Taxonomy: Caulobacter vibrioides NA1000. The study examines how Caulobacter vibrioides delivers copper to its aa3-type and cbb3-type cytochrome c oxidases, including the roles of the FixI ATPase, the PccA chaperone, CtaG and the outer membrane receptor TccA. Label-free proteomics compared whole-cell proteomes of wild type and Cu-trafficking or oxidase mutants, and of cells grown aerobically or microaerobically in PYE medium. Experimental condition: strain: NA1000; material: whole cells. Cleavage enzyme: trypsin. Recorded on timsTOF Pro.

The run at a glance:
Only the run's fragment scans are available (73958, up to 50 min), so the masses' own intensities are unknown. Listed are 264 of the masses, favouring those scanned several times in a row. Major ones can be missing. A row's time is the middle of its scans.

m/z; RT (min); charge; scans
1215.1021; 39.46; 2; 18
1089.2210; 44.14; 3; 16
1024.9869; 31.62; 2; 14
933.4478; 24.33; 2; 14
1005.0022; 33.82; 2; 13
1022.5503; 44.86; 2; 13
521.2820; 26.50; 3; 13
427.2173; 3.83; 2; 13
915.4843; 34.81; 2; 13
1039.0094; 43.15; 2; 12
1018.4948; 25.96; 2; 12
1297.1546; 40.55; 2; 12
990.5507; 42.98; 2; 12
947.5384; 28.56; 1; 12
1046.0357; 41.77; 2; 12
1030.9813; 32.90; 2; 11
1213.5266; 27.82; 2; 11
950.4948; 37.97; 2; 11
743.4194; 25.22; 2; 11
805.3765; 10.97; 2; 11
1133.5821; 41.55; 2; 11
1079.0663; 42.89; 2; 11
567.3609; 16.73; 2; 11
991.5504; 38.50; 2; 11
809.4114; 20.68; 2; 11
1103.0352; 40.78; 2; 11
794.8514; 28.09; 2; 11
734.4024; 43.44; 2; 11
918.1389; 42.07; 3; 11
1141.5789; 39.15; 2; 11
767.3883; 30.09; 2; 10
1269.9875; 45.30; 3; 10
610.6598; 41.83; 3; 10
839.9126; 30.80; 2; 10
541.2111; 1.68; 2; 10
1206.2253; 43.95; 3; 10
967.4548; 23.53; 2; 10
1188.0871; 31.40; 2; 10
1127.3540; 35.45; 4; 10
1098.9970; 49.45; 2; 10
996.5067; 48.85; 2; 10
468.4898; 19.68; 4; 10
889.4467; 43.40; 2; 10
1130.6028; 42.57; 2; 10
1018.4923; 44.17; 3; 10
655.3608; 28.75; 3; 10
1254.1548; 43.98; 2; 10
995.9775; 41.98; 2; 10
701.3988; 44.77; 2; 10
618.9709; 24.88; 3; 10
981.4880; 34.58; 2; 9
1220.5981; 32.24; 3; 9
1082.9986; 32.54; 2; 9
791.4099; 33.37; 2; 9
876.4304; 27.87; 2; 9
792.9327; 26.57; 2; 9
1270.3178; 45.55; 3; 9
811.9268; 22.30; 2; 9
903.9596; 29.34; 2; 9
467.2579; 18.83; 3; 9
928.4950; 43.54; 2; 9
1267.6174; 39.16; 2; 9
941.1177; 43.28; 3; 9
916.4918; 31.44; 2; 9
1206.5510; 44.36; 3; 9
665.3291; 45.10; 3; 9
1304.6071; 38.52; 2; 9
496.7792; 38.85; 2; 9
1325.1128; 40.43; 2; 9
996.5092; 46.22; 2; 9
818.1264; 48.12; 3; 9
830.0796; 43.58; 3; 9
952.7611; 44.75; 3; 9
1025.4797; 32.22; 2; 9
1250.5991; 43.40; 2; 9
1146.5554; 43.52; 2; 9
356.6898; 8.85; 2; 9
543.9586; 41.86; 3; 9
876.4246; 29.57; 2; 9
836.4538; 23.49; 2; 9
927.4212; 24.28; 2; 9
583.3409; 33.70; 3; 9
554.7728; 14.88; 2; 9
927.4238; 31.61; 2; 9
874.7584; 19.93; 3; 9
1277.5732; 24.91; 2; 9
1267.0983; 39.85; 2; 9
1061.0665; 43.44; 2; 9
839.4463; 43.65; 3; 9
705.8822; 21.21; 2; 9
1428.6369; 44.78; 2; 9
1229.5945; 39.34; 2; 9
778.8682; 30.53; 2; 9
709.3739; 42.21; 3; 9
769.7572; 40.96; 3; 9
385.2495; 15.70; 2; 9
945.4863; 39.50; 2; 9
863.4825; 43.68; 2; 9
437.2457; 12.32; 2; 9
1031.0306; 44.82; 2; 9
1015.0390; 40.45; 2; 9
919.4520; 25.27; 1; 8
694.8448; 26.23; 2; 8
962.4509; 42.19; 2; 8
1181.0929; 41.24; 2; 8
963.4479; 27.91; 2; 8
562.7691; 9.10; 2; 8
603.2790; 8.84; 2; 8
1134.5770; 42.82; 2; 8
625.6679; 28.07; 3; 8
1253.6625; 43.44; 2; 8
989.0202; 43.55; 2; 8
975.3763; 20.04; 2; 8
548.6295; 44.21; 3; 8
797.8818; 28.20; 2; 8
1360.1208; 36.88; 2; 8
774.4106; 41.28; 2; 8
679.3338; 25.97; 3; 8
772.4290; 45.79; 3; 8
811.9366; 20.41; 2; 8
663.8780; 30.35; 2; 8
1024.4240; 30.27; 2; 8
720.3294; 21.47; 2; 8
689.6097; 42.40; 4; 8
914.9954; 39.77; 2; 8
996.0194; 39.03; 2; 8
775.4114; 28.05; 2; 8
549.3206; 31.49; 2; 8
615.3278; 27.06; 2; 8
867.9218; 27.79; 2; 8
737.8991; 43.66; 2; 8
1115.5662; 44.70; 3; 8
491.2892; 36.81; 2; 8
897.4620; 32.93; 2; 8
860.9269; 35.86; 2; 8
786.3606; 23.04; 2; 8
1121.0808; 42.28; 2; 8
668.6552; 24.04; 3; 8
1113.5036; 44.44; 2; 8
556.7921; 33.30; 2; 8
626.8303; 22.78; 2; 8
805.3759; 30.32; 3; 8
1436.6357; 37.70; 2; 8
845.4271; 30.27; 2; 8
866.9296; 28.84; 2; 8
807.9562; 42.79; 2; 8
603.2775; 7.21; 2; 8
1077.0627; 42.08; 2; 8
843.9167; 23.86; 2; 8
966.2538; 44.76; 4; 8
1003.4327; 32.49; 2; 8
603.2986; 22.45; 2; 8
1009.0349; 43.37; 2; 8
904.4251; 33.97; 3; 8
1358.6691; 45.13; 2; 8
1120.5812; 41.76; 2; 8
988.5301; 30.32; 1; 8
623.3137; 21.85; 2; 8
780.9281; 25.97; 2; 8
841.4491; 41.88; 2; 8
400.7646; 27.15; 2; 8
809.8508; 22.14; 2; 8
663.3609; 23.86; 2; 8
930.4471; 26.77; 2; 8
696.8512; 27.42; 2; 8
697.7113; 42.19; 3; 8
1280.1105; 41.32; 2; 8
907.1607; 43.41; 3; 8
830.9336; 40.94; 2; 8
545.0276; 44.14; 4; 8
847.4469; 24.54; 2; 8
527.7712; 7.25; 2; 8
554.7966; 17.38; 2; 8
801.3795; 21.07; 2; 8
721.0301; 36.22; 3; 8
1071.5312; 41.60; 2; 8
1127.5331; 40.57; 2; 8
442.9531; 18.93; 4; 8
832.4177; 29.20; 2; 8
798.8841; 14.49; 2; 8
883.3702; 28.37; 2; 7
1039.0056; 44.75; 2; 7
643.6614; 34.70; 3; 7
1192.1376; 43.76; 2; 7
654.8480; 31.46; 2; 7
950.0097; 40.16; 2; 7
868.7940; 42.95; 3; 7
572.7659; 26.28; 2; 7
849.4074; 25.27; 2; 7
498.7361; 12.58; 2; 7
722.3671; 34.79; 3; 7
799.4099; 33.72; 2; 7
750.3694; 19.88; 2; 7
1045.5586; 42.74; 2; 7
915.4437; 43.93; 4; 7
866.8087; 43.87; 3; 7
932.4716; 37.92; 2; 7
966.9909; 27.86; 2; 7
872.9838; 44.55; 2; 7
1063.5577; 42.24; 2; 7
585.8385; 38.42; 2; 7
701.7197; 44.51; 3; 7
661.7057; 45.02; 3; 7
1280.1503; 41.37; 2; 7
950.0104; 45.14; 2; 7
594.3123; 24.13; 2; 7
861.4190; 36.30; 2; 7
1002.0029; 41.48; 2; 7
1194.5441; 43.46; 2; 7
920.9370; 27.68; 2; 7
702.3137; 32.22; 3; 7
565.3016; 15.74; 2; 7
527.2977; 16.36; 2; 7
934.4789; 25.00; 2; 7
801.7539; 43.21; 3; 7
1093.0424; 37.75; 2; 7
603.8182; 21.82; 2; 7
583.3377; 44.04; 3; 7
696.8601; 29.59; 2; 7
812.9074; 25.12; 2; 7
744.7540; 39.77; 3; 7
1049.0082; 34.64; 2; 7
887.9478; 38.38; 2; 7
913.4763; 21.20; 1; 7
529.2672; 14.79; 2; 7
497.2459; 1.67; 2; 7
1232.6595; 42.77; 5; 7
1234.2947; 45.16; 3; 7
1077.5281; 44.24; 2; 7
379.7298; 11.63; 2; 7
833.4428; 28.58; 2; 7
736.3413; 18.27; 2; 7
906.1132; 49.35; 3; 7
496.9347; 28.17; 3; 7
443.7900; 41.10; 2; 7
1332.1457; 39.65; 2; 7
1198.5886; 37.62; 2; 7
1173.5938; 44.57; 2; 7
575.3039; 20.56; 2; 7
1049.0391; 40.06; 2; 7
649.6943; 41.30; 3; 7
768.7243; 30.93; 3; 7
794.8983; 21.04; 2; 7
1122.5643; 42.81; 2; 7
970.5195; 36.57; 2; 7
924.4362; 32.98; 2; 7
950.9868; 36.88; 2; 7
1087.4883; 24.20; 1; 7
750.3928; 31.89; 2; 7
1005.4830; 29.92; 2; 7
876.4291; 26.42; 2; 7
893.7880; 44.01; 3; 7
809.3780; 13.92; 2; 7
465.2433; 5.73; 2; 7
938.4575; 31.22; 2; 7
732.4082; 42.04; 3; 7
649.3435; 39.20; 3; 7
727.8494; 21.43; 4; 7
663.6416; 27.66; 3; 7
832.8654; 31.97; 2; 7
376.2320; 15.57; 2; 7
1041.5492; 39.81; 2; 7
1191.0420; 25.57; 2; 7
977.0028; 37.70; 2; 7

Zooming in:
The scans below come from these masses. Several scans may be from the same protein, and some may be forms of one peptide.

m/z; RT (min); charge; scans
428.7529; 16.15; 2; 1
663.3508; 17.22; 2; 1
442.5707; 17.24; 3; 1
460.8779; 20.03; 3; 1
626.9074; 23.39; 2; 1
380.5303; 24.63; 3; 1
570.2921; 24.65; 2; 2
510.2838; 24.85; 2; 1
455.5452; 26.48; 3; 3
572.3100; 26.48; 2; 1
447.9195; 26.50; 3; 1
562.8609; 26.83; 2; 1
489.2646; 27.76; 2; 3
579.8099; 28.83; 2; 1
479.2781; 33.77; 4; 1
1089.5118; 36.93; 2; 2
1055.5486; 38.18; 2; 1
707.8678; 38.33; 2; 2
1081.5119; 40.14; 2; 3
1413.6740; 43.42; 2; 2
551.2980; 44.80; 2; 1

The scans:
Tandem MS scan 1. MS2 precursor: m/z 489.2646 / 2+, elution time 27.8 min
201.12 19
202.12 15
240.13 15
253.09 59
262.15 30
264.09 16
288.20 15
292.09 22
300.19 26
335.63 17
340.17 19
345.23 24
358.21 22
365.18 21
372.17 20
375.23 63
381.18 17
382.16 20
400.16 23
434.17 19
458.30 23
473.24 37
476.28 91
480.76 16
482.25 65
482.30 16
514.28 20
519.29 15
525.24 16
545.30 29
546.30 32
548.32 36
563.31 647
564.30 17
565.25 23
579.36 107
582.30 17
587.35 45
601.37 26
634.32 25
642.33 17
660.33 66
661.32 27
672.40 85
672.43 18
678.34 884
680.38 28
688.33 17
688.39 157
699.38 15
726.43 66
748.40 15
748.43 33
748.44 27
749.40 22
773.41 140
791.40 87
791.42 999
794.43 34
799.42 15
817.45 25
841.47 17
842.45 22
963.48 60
Top candidate: SVLDSTLSR, 99%
Protein: Type I protein secretion ATP-binding protein RsaD (rsaD, A0A0H3C5F7)
Matched peaks: {"791.42": "y7", "678.34": "y6", "563.31": "y5", "773.41": "y7-H2O", "476.28": "y4", "660.33": "y6-H2O", "375.23": "y3", "262.15": "y2", "545.30": "y5-H2O", "661.32": "y6-NH3", "300.19": "b3", "358.21": "y3-NH3", "201.12": "internal-LS", "480.76": "p-NH3 2+"}

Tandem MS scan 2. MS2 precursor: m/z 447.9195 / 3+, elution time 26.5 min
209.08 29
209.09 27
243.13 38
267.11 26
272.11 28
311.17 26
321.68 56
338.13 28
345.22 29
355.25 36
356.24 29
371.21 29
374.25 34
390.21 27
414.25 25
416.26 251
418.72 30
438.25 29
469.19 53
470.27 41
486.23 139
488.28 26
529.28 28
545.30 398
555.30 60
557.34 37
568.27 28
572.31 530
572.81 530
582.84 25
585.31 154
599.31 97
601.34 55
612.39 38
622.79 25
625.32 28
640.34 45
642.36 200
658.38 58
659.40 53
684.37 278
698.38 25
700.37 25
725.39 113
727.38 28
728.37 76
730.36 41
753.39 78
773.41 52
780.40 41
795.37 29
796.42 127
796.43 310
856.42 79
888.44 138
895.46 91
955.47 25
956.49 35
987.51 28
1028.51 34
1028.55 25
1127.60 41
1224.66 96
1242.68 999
Top candidate: VVVRDDIEQIR, 99%
Protein: Molybdenum cofactor biosynthesis protein B (moaB, A0A0H3C3L0)
Matched peaks: {"1242.68": "y10", "572.31": "y9 2+", "572.81": "y9 2+ 13C", "545.30": "y4", "684.37": "b6", "416.26": "y3", "486.23": "internal-VRDD", "888.44": "y7", "1224.66": "y10-H2O", "658.38": "y5", "773.41": "y6", "470.27": "internal-VVRD", "243.13": "internal-IE"}

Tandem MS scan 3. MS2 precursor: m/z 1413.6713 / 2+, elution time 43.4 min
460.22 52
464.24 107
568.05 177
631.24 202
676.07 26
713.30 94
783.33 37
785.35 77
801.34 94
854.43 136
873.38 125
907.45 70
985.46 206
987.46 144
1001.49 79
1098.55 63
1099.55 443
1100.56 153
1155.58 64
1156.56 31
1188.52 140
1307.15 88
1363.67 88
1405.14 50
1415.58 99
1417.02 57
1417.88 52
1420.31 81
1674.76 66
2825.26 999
Top candidate: VMSPEDAAALIGPGETVGMSGFTGSGYPK, 60%; none of these, 40%
Protein: Succinyl-CoA:coenzyme A transferase (CCNA_03840, A0A0H3CG62), if the peptide is right
Matched peaks: {"985.46": "b10", "1188.52": "y12", "464.24": "y4", "801.34": "b8", "1155.58": "b12", "1098.55": "b11", "1405.14": "p-NH3 2+", "783.33": "b8-H2O"}

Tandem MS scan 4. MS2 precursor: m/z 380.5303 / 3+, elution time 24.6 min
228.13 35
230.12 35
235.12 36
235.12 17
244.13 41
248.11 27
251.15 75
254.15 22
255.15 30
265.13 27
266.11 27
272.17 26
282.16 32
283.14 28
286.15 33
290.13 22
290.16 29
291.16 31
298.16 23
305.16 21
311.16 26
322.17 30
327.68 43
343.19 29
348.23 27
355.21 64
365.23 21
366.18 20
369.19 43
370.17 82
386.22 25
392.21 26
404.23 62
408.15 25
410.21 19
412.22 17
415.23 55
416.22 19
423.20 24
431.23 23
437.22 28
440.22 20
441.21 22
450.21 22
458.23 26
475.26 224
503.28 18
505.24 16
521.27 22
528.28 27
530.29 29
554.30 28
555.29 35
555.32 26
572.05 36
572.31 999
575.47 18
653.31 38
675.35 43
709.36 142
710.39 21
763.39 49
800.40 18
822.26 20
Top candidate: MWLHPATQR, 99%
Protein: Coenzyme A biosynthesis bifunctional protein CoaBC (coaBC, A0A0H3CEG5)
Matched peaks: {"572.31": "y5", "475.26": "y4", "709.36": "y6", "404.23": "y3", "235.12": "internal-HP", "555.29": "y5-NH3", "286.15": "y2-NH3", "554.30": "y5-H2O", "458.23": "y4-NH3", "386.22": "y3-H2O", "290.13": "a2", "410.21": "b7-H2O 2+"}

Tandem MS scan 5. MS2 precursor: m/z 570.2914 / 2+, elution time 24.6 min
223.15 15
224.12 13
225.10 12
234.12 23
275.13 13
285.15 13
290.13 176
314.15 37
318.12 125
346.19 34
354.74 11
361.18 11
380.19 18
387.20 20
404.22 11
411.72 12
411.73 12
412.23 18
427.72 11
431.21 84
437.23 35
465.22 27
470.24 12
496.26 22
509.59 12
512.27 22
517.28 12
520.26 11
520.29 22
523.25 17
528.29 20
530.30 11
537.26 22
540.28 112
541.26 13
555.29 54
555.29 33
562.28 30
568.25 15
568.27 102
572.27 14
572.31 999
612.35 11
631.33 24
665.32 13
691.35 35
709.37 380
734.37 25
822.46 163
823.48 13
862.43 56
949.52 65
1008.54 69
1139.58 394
The same neutral mass as scan 4, in a different charge state and at about the same time. Recurring here: scan 4's y3, y5 and y6.
Top candidate: MWLHPATQR, 99%
Protein: Coenzyme A biosynthesis bifunctional protein CoaBC (coaBC, A0A0H3CEG5)
Matched peaks: {"572.31": "y5", "1139.58": "p", "709.37": "y6", "290.13": "a2", "822.46": "y7", "318.12": "b2", "540.28": "a4", "568.27": "b4", "431.21": "b3", "1008.54": "y8", "555.29": "y5-NH3", "437.23": "internal-WLH", "346.19": "y6-H2O 2+", "496.26": "y8-NH3 2+", "387.20": "y3-NH3", "665.32": "b5", "411.73": "y7 2+", "404.22": "y3"}

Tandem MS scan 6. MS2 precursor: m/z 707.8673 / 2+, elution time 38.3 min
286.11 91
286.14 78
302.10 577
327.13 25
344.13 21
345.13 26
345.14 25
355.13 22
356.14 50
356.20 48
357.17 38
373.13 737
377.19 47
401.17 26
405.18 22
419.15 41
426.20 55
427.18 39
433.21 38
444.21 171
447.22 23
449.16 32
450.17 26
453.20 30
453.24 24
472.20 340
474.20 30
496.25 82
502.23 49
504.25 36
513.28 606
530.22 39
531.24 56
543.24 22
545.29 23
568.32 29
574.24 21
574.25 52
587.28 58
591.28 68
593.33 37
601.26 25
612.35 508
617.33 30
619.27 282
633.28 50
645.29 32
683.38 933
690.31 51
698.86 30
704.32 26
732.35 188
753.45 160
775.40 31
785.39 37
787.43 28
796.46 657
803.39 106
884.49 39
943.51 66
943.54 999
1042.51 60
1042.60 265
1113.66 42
Top candidate: none found

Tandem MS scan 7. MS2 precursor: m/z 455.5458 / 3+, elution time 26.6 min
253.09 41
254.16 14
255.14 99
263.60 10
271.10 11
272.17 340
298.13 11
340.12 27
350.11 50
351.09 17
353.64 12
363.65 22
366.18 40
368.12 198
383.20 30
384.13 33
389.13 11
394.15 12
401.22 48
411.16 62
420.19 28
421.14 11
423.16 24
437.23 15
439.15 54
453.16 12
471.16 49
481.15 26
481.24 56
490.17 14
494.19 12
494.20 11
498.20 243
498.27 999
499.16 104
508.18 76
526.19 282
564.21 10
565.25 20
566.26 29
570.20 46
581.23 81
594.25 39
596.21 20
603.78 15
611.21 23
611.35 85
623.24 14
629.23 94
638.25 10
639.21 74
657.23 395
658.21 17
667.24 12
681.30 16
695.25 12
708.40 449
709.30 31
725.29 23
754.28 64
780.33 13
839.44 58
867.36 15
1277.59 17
Top candidate: SADDHMPLPEPR, 99%
Protein: Type I protein secretion ATP-binding protein RsaD (rsaD, A0A0H3C5F7)
Matched peaks: {"498.27": "y4", "708.40": "y6", "657.23": "b6", "272.17": "y2", "526.19": "b5", "368.12": "internal-DDH", "499.16": "internal-DDHM", "255.14": "y2-NH3", "629.23": "a6", "611.35": "y5", "508.18": "b5-H2O", "639.21": "b6-H2O", "754.28": "b7", "839.44": "y7", "481.24": "y4-NH3", "439.15": "internal-ADDH", "401.22": "y3", "253.09": "internal-DH", "384.13": "internal-DHM", "383.20": "y3-H2O", "1277.59": "y11", "603.78": "y10 2+", "867.36": "b8", "389.13": "b4", "263.60": "b5 2+"}

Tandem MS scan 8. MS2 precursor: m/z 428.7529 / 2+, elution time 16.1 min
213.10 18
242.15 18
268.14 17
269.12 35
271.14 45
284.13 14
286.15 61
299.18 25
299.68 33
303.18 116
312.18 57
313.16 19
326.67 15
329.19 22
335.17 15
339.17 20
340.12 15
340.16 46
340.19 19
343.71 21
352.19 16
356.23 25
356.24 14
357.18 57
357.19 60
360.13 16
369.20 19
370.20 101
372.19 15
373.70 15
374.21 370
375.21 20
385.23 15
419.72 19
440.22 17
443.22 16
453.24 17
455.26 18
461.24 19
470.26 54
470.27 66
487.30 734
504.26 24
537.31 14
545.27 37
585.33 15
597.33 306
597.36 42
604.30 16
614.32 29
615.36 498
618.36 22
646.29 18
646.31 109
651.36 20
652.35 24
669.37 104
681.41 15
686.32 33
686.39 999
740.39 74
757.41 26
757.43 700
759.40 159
Top candidate: VAAQIAQR, 99%
Protein: Coenzyme A biosynthesis bifunctional protein CoaBC (coaBC, A0A0H3CEG5)
Matched peaks: {"686.39": "y6", "487.30": "y4", "757.43": "y7", "615.36": "y5", "374.21": "y3", "303.18": "y2", "669.37": "y6-NH3", "370.20": "b4", "470.27": "y4-NH3", "286.15": "y2-NH3", "357.19": "y3-NH3", "271.14": "internal-AAQ"}

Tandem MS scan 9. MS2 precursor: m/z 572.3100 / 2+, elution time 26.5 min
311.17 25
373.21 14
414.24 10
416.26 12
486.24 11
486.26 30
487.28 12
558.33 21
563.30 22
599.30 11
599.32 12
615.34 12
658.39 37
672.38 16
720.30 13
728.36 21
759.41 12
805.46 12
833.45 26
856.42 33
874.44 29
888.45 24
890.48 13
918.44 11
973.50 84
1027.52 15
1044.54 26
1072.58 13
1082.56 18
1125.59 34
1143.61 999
Compared with scan 2, this peptide measures about 198.13 Da lighter. The peaks in common include scan 2's y3, y5 and y7. Moved by the same mass: scan 2's b6 to 486.24 (b4 here), y10 to 1044.54 (y8 here).
Top candidate: VRDDIEQIR, 90%
Protein: Molybdenum cofactor biosynthesis protein B (moaB, A0A0H3C3L0)
Matched peaks: {"1143.61": "p", "658.39": "y5", "856.42": "b7", "1044.54": "y8", "888.45": "y7", "563.30": "p-H2O 2+", "728.36": "b6", "1027.52": "y8-NH3", "599.32": "b5", "416.26": "y3", "486.24": "b4"}

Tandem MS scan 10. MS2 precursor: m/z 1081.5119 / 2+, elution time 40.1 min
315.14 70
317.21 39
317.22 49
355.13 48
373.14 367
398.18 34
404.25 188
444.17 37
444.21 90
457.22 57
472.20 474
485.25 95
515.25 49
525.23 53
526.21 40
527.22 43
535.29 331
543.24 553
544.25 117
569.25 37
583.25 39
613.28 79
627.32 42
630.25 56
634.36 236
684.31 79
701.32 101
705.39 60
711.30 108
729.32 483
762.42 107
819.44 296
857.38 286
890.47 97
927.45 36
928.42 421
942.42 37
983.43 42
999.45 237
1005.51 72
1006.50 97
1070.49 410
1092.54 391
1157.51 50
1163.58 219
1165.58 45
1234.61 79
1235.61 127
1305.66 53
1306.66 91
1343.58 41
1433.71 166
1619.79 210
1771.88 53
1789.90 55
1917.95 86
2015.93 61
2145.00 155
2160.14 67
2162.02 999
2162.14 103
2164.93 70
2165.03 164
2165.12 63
Top candidate: DEQVAWQAAASDAGGAVMSGIK, 99%
Protein: Type I protein secretion ATP-binding protein RsaD (rsaD, A0A0H3C5F7)
Matched peaks: {"2162.02": "p", "543.24": "b5", "729.32": "b6", "472.20": "b4", "928.42": "b8", "1070.49": "b10", "1092.54": "y12", "373.14": "b3", "535.29": "y5", "819.44": "y9", "857.38": "b7", "999.45": "b9", "634.36": "y6", "1163.58": "y13", "1619.79": "y17", "404.25": "y4", "1433.71": "y16", "711.30": "b6-H2O", "762.42": "y8", "701.32": "a6", "890.47": "y10", "485.25": "internal-QVAW", "444.21": "a4", "1917.95": "y20", "1234.61": "y14", "1005.51": "y11", "315.14": "internal-WQ", "2015.93": "b21", "705.39": "y7", "457.22": "internal-AWQA", "1789.90": "y19", "1305.66": "y15", "525.23": "b5-H2O", "1771.88": "y19-H2O", "1157.51": "b11", "317.22": "y3", "515.25": "a5", "355.13": "b3-H2O", "1343.58": "b13", "526.21": "b5-NH3"}

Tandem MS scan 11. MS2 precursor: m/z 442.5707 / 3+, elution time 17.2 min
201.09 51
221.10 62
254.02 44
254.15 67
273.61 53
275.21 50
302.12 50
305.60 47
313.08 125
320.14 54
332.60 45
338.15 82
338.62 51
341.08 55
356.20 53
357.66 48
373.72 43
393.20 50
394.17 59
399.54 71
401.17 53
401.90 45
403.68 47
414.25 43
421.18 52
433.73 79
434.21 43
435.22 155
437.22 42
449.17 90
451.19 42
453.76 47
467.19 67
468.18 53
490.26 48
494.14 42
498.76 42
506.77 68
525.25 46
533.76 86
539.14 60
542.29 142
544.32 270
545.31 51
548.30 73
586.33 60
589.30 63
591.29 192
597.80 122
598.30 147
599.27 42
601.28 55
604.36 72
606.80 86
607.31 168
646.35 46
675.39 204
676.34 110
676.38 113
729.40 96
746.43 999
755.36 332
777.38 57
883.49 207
Top candidate: IEAEHAAGRPFK, 99%
Protein: Succinyl-CoA:coenzyme A transferase (CCNA_03840, A0A0H3CG62)
Matched peaks: {"746.43": "y7", "883.49": "y8", "675.39": "y6", "598.30": "y11-NH3 2+", "542.29": "y10 2+", "597.80": "y11-H2O 2+", "729.40": "y7-NH3", "606.80": "y11 2+", "338.15": "internal-AEH", "433.73": "y8-NH3 2+", "604.36": "y5", "506.77": "y9 2+", "467.19": "internal-EAEH", "373.72": "y7 2+"}

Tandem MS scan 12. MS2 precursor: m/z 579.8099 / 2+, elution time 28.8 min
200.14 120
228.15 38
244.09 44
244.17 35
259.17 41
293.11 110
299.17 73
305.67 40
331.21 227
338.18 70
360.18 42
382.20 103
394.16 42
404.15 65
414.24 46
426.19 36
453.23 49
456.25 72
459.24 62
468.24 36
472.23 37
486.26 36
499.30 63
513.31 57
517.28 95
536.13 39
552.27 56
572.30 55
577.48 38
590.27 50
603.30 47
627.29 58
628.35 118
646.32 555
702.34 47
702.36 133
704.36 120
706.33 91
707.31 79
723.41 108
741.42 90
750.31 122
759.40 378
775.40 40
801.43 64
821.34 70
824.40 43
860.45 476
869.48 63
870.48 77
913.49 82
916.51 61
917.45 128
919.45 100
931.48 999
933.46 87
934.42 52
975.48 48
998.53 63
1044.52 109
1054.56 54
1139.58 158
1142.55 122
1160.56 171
Top candidate: NIATLEADGVR, 99%
Protein: Coenzyme A biosynthesis bifunctional protein CoaBC (coaBC, A0A0H3CEG5)
Matched peaks: {"931.48": "y9", "646.32": "y6", "860.45": "y8", "759.40": "y7", "331.21": "y3", "200.14": "a2", "517.28": "y5", "913.49": "y9-H2O", "299.17": "b3", "513.31": "b5", "244.09": "internal-ADG"}
Another precursor seems to contribute: LGADVVNMNPK/2 at m/z 579.30, with y2 244.17, b5 456.25, y6 702.36, y7 801.43, y10 1044.52

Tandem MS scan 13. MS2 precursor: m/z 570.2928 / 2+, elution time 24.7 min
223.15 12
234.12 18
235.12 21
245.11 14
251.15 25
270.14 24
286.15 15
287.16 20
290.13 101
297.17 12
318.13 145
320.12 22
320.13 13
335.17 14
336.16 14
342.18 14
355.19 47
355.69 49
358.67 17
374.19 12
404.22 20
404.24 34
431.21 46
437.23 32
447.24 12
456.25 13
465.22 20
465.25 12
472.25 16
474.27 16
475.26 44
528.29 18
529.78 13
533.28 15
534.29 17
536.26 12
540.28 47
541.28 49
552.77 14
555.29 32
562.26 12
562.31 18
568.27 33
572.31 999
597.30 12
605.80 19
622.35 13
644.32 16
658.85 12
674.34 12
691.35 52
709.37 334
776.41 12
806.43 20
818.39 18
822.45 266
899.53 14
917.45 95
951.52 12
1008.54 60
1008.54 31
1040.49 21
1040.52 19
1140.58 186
The same neutral mass as scan 4, at another charge and at about the same time. Shared peaks include that scan's y3, y4, y5 and y6.
Top candidate: MWLHPATQR, 99%
Protein: Coenzyme A biosynthesis bifunctional protein CoaBC (coaBC, A0A0H3CEG5)
Matched peaks: {"572.31": "y5", "709.37": "y6", "822.45": "y7", "318.13": "b2", "290.13": "a2", "1008.54": "y8", "355.19": "y6 2+", "540.28": "a4", "431.21": "b3", "475.26": "y4", "568.27": "b4", "555.29": "y5-NH3", "437.23": "internal-WLH", "251.15": "internal-LH", "235.12": "internal-HP", "404.22": "y3", "286.15": "y2-NH3"}

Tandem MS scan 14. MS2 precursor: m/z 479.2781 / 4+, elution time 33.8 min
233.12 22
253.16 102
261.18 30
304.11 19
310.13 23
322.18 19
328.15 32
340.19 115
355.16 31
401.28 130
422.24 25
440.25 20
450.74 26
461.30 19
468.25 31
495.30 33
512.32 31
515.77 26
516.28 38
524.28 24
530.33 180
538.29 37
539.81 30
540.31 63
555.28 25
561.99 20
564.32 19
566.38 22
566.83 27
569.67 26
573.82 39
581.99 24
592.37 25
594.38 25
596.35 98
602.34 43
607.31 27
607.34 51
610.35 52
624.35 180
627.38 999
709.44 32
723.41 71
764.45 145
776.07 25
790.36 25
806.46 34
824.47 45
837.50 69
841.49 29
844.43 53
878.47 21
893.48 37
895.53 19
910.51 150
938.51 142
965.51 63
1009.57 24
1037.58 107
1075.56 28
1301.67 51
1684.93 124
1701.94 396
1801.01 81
Top candidate: LVLRPQEISNHPELIR, 99%
Protein: Succinyl-CoA:coenzyme A transferase (CCNA_03840, A0A0H3CG62)
Matched peaks: {"627.38": "y5", "1701.94": "y14", "530.33": "y4", "764.45": "y6", "401.28": "y3", "1684.93": "y14-NH3", "340.19": "internal-PEL", "1801.01": "y15", "965.51": "y8", "610.35": "y5-NH3", "495.30": "internal-LRPQ", "512.32": "y4-H2O", "355.16": "internal-PQE", "468.25": "internal-PQEI", "539.81": "y9 2+", "566.83": "b10-H2O 2+", "555.28": "internal-PQEIS", "878.47": "y7", "322.18": "internal-PEL-H2O"}

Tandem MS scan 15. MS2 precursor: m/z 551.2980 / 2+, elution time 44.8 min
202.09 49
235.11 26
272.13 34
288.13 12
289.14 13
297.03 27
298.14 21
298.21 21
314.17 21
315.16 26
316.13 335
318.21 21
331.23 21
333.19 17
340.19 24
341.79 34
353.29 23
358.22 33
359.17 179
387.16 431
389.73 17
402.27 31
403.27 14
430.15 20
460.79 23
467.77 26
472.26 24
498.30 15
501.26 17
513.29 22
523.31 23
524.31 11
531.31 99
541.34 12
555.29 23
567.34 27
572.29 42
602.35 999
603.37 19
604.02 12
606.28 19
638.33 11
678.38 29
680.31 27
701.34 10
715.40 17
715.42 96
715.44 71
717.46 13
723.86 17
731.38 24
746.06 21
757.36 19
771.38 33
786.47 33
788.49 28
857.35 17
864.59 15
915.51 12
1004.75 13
Top candidate: [Gln->pyro-Glu]-QGFAIAEALAK, 99%
Protein: Coenzyme A biosynthesis bifunctional protein CoaBC (coaBC, A0A0H3CEG5)
Matched peaks: {"602.35": "y6", "387.16": "b4", "316.13": "b3", "359.17": "a4", "531.31": "y5", "715.44": "y7", "272.13": "internal-AEA", "771.38": "b8", "786.47": "y8", "358.22": "y7 2+", "402.27": "y4", "513.29": "y5-H2O", "314.17": "internal-IAE", "331.23": "y3", "288.13": "a3", "915.51": "y9-H2O"}

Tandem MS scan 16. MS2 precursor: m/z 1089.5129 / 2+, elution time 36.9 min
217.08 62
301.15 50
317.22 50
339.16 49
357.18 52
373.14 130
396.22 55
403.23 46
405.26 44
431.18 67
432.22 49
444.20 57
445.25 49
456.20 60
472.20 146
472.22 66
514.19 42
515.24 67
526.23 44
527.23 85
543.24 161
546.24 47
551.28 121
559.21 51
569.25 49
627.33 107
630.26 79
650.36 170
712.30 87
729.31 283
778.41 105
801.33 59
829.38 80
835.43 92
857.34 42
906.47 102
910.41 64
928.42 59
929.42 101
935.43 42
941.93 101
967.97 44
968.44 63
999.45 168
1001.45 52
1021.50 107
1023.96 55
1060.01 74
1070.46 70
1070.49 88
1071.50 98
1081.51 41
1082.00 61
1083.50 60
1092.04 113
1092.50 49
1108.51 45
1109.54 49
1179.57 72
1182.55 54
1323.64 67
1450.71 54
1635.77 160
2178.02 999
Relative to scan 10, this peptide measures about 16.00 Da heavier. Shared peaks include that scan's b3, b4, b5, b6, b8, b9, b10 and y3. Moved by the same mass: scan 10's y5 to 551.28, y6 to 650.36, y8 to 778.41, y9 to 835.43, y10 to 906.47.
Top candidate: DEQVAWQAAASDAGGAVM[Oxidation]SGIK, 99%
Protein: Type I protein secretion ATP-binding protein RsaD (rsaD, A0A0H3C5F7)
Matched peaks: {"2178.02": "p", "729.31": "b6", "650.36": "y6", "999.45": "b9", "543.24": "b5", "1635.77": "y17", "472.20": "b4", "373.14": "b3", "551.28": "y5", "1021.50": "y11", "778.41": "y8", "906.47": "y10", "1071.50": "b10 13C", "835.43": "y9", "1070.49": "b10", "712.30": "b6-NH3", "1179.57": "y13", "515.24": "a5", "910.41": "b8-H2O", "217.08": "a2", "928.42": "b8", "357.18": "internal-EQV", "301.15": "internal-AAAS", "317.22": "y3", "1108.51": "y12"}

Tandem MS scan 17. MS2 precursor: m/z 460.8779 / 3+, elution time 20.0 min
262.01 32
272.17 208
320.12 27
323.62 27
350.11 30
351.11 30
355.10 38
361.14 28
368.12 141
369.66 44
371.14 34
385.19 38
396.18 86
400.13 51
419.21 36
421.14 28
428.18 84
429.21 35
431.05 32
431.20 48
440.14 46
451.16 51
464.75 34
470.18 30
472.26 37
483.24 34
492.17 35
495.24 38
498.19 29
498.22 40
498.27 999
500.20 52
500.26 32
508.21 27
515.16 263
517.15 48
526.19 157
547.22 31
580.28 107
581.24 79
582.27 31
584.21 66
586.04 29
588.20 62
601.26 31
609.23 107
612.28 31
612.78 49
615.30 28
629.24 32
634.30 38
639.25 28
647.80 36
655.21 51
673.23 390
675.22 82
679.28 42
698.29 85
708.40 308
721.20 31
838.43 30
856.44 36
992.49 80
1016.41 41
Compared with scan 7, this peptide measures about 16.00 Da heavier. The peaks in common include scan 7's b5, y2, y4 and y6. Moved by the same mass: that scan's b6 to 673.23.
Top candidate: SADDHM[Oxidation]PLPEPR, 90%
Protein: Type I protein secretion ATP-binding protein RsaD (rsaD, A0A0H3C5F7)
Matched peaks: {"498.27": "y4", "673.23": "b6", "708.40": "y6", "515.16": "internal-DDHM[Oxidation]", "272.17": "y2", "526.19": "b5", "368.12": "internal-DDH", "609.23": "b6-CH4SO", "992.49": "y8", "400.13": "internal-DHM[Oxidation]", "655.21": "b6-H2O", "495.24": "internal-HM[Oxidation]PL", "498.19": "a5"}

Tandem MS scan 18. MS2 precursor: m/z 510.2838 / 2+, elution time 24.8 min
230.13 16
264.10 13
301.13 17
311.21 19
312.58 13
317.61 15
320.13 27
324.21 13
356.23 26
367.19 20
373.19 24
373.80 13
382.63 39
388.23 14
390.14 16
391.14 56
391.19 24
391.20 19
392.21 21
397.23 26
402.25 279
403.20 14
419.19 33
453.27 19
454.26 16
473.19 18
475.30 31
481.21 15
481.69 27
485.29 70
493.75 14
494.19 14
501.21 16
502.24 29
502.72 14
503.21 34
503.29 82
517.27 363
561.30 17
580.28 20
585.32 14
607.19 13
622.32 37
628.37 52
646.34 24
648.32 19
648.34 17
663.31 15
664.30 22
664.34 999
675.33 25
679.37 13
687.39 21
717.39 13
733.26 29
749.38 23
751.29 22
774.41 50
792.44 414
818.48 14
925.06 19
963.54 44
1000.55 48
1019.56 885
Top candidate: GGLKFDGVAR, 99%
Protein: Type I protein secretion ATP-binding protein RsaD (rsaD, A0A0H3C5F7)
Matched peaks: {"664.34": "y6", "1019.56": "p", "792.44": "y7", "517.27": "y5", "402.25": "y4", "503.29": "b5", "485.29": "b5-H2O", "774.41": "b8", "475.30": "a5", "320.13": "internal-FDG", "356.23": "b4", "453.27": "y8 2+"}

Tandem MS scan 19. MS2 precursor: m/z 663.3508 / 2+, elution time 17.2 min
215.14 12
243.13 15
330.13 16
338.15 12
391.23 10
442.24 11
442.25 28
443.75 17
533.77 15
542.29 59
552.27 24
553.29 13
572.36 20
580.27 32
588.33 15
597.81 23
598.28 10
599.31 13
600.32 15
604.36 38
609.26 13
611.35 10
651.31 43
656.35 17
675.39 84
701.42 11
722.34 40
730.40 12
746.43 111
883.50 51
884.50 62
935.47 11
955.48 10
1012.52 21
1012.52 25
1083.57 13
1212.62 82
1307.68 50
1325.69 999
Same neutral mass as scan 11, at another charge and at about the same time. Recurring here: scan 11's y5, y6, y7, y8 and y10 2+.
Top candidate: IEAEHAAGRPFK, 99%
Protein: Succinyl-CoA:coenzyme A transferase (CCNA_03840, A0A0H3CG62)
Matched peaks: {"1325.69": "p", "746.43": "y7", "675.39": "y6", "1212.62": "y11", "542.29": "y10 2+", "883.50": "y8", "651.31": "b6", "722.34": "b7", "604.36": "y5", "580.27": "b5", "442.25": "y8 2+", "1012.52": "y9", "597.81": "y11-H2O 2+", "243.13": "b2", "533.77": "y10-NH3 2+", "1083.57": "y10", "215.14": "a2", "338.15": "internal-AEH", "935.47": "b9", "598.28": "y11-NH3 2+", "391.23": "y3"}

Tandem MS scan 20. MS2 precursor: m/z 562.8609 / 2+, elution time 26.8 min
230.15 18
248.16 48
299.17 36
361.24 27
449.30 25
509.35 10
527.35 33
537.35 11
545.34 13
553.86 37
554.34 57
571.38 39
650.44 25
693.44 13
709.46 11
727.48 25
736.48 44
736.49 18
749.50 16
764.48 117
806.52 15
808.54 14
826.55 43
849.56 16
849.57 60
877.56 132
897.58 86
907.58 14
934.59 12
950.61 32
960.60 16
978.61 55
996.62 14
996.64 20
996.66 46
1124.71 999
Top candidate: AGVAVRPILTK, 99%
Protein: Coenzyme A biosynthesis bifunctional protein CoaBC (coaBC, A0A0H3CEG5)
Matched peaks: {"1124.71": "p", "877.56": "b9", "764.48": "b8", "897.58": "y8", "849.57": "a9", "554.34": "b6", "978.61": "b10", "248.16": "y2", "996.66": "y9", "736.48": "a8", "826.55": "y7", "571.38": "y5", "553.86": "p-H2O 2+", "299.17": "b4", "527.35": "y10 2+", "950.61": "a10", "361.24": "y3", "727.48": "y6", "449.30": "y8 2+", "230.15": "y2-H2O", "960.60": "b10-H2O", "808.54": "y7-H2O"}

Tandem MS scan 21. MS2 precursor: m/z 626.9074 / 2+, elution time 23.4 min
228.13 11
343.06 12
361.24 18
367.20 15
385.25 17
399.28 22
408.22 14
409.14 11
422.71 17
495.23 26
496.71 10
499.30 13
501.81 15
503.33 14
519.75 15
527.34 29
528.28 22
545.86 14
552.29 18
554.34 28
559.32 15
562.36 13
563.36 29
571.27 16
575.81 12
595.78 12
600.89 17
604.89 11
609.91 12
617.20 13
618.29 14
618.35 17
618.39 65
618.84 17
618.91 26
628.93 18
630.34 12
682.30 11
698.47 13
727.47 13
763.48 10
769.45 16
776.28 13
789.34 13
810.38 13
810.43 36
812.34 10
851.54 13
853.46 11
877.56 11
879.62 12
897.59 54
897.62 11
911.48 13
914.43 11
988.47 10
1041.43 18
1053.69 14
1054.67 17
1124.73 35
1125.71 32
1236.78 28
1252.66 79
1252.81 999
Against scan 20, the neutral mass is about 128.09 Da heavier. The peaks in common include that scan's y3, y6, y8 and y10 2+.
Top candidate: KAGVAVRPILTK, 90%
Protein: Coenzyme A biosynthesis bifunctional protein CoaBC (coaBC, A0A0H3CEG5)
Matched peaks: {"1252.81": "p", "618.39": "p-NH3 2+", "897.59": "y8", "1124.73": "y11", "527.34": "y10 2+", "554.34": "y5-NH3", "361.24": "y3", "503.33": "b10 2+", "1053.69": "y10", "727.47": "y6"}

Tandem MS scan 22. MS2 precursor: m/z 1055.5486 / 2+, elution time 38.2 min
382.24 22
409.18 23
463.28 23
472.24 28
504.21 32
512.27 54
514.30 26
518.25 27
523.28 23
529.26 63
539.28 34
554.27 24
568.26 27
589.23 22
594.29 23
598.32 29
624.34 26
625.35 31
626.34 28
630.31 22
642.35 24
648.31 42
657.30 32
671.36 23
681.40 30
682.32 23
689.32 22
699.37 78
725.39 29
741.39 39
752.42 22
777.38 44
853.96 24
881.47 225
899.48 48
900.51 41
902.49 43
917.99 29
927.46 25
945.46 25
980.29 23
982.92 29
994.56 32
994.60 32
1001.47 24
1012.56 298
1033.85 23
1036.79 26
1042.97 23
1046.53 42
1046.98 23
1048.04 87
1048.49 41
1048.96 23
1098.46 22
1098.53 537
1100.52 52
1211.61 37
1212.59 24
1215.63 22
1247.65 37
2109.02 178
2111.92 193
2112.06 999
Top candidate: GVLSAEAASILPPGAQQPTM[Oxidation]R, 90%
Protein: Type I protein secretion ATP-binding protein RsaD (rsaD, A0A0H3C5F7)
Matched peaks: {"1098.53": "y10", "1012.56": "b11", "881.47": "b10-H2O", "699.37": "b8", "899.48": "b10", "648.31": "y5", "1211.61": "y11", "539.28": "b6-H2O", "994.56": "b11-H2O"}

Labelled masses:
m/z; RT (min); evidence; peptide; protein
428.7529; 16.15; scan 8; VAAQIAQR; coaBC
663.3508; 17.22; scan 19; IEAEHAAGRPFK; Succinyl-CoA:coenzyme A transferase (A0A0H3CG62)
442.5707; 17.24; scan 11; IEAEHAAGRPFK; Succinyl-CoA:coenzyme A transferase (A0A0H3CG62)
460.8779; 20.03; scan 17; SADDHM[Oxidation]PLPEPR; rsaD
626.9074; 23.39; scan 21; KAGVAVRPILTK; coaBC
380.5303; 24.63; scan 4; MWLHPATQR; coaBC
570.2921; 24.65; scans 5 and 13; MWLHPATQR; coaBC
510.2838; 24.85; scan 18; GGLKFDGVAR; rsaD
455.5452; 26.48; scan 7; SADDHMPLPEPR; rsaD
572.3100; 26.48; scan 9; VRDDIEQIR; moaB
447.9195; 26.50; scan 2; VVVRDDIEQIR; moaB
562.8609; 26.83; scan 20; AGVAVRPILTK; coaBC
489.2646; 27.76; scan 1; SVLDSTLSR; rsaD
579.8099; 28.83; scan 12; NIATLEADGVR; coaBC
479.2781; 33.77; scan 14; LVLRPQEISNHPELIR; Succinyl-CoA:coenzyme A transferase (A0A0H3CG62)
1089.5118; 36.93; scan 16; DEQVAWQAAASDAGGAVM[Oxidation]SGIK; rsaD
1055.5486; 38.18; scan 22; GVLSAEAASILPPGAQQPTM[Oxidation]R; rsaD
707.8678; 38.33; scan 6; unknown; -
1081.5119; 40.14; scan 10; DEQVAWQAAASDAGGAVMSGIK; rsaD
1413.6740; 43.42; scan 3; VMSPEDAAALIGPGETVGMSGFTGSGYPK (uncertain); Succinyl-CoA:coenzyme A transferase (A0A0H3CG62), if the peptide is right
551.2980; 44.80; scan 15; [Gln->pyro-Glu]-QGFAIAEALAK; coaBC

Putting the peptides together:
- Scans 1, 7, 10, 16, 17, 18 and 22: 5 peptides of Type I protein secretion ATP-binding protein RsaD (rsaD, A0A0H3C5F7). These scans cover residues 88-97, 103-111, 224-245 and 316-348 of its 578 residues.
- Scans 2 and 9: 2 peptides of Molybdenum cofactor biosynthesis protein B (moaB, A0A0H3C3L0). These scans cover residues 57-67 of its 183 residues.
- Scans 4, 5, 8, 12, 13, 15, 20 and 21: 6 peptides of Coenzyme A biosynthesis bifunctional protein CoaBC (coaBC, A0A0H3CEG5). These scans cover residues 28-39, 126-145, 216-226 and 385-392 of its 398 residues.
- Scans 11, 14 and 19: 2 peptides of Succinyl-CoA:coenzyme A transferase (CCNA_03840, A0A0H3CG62). These scans cover residues 63-74 and 348-363 of its 514 residues. Scan 3 may belong here too.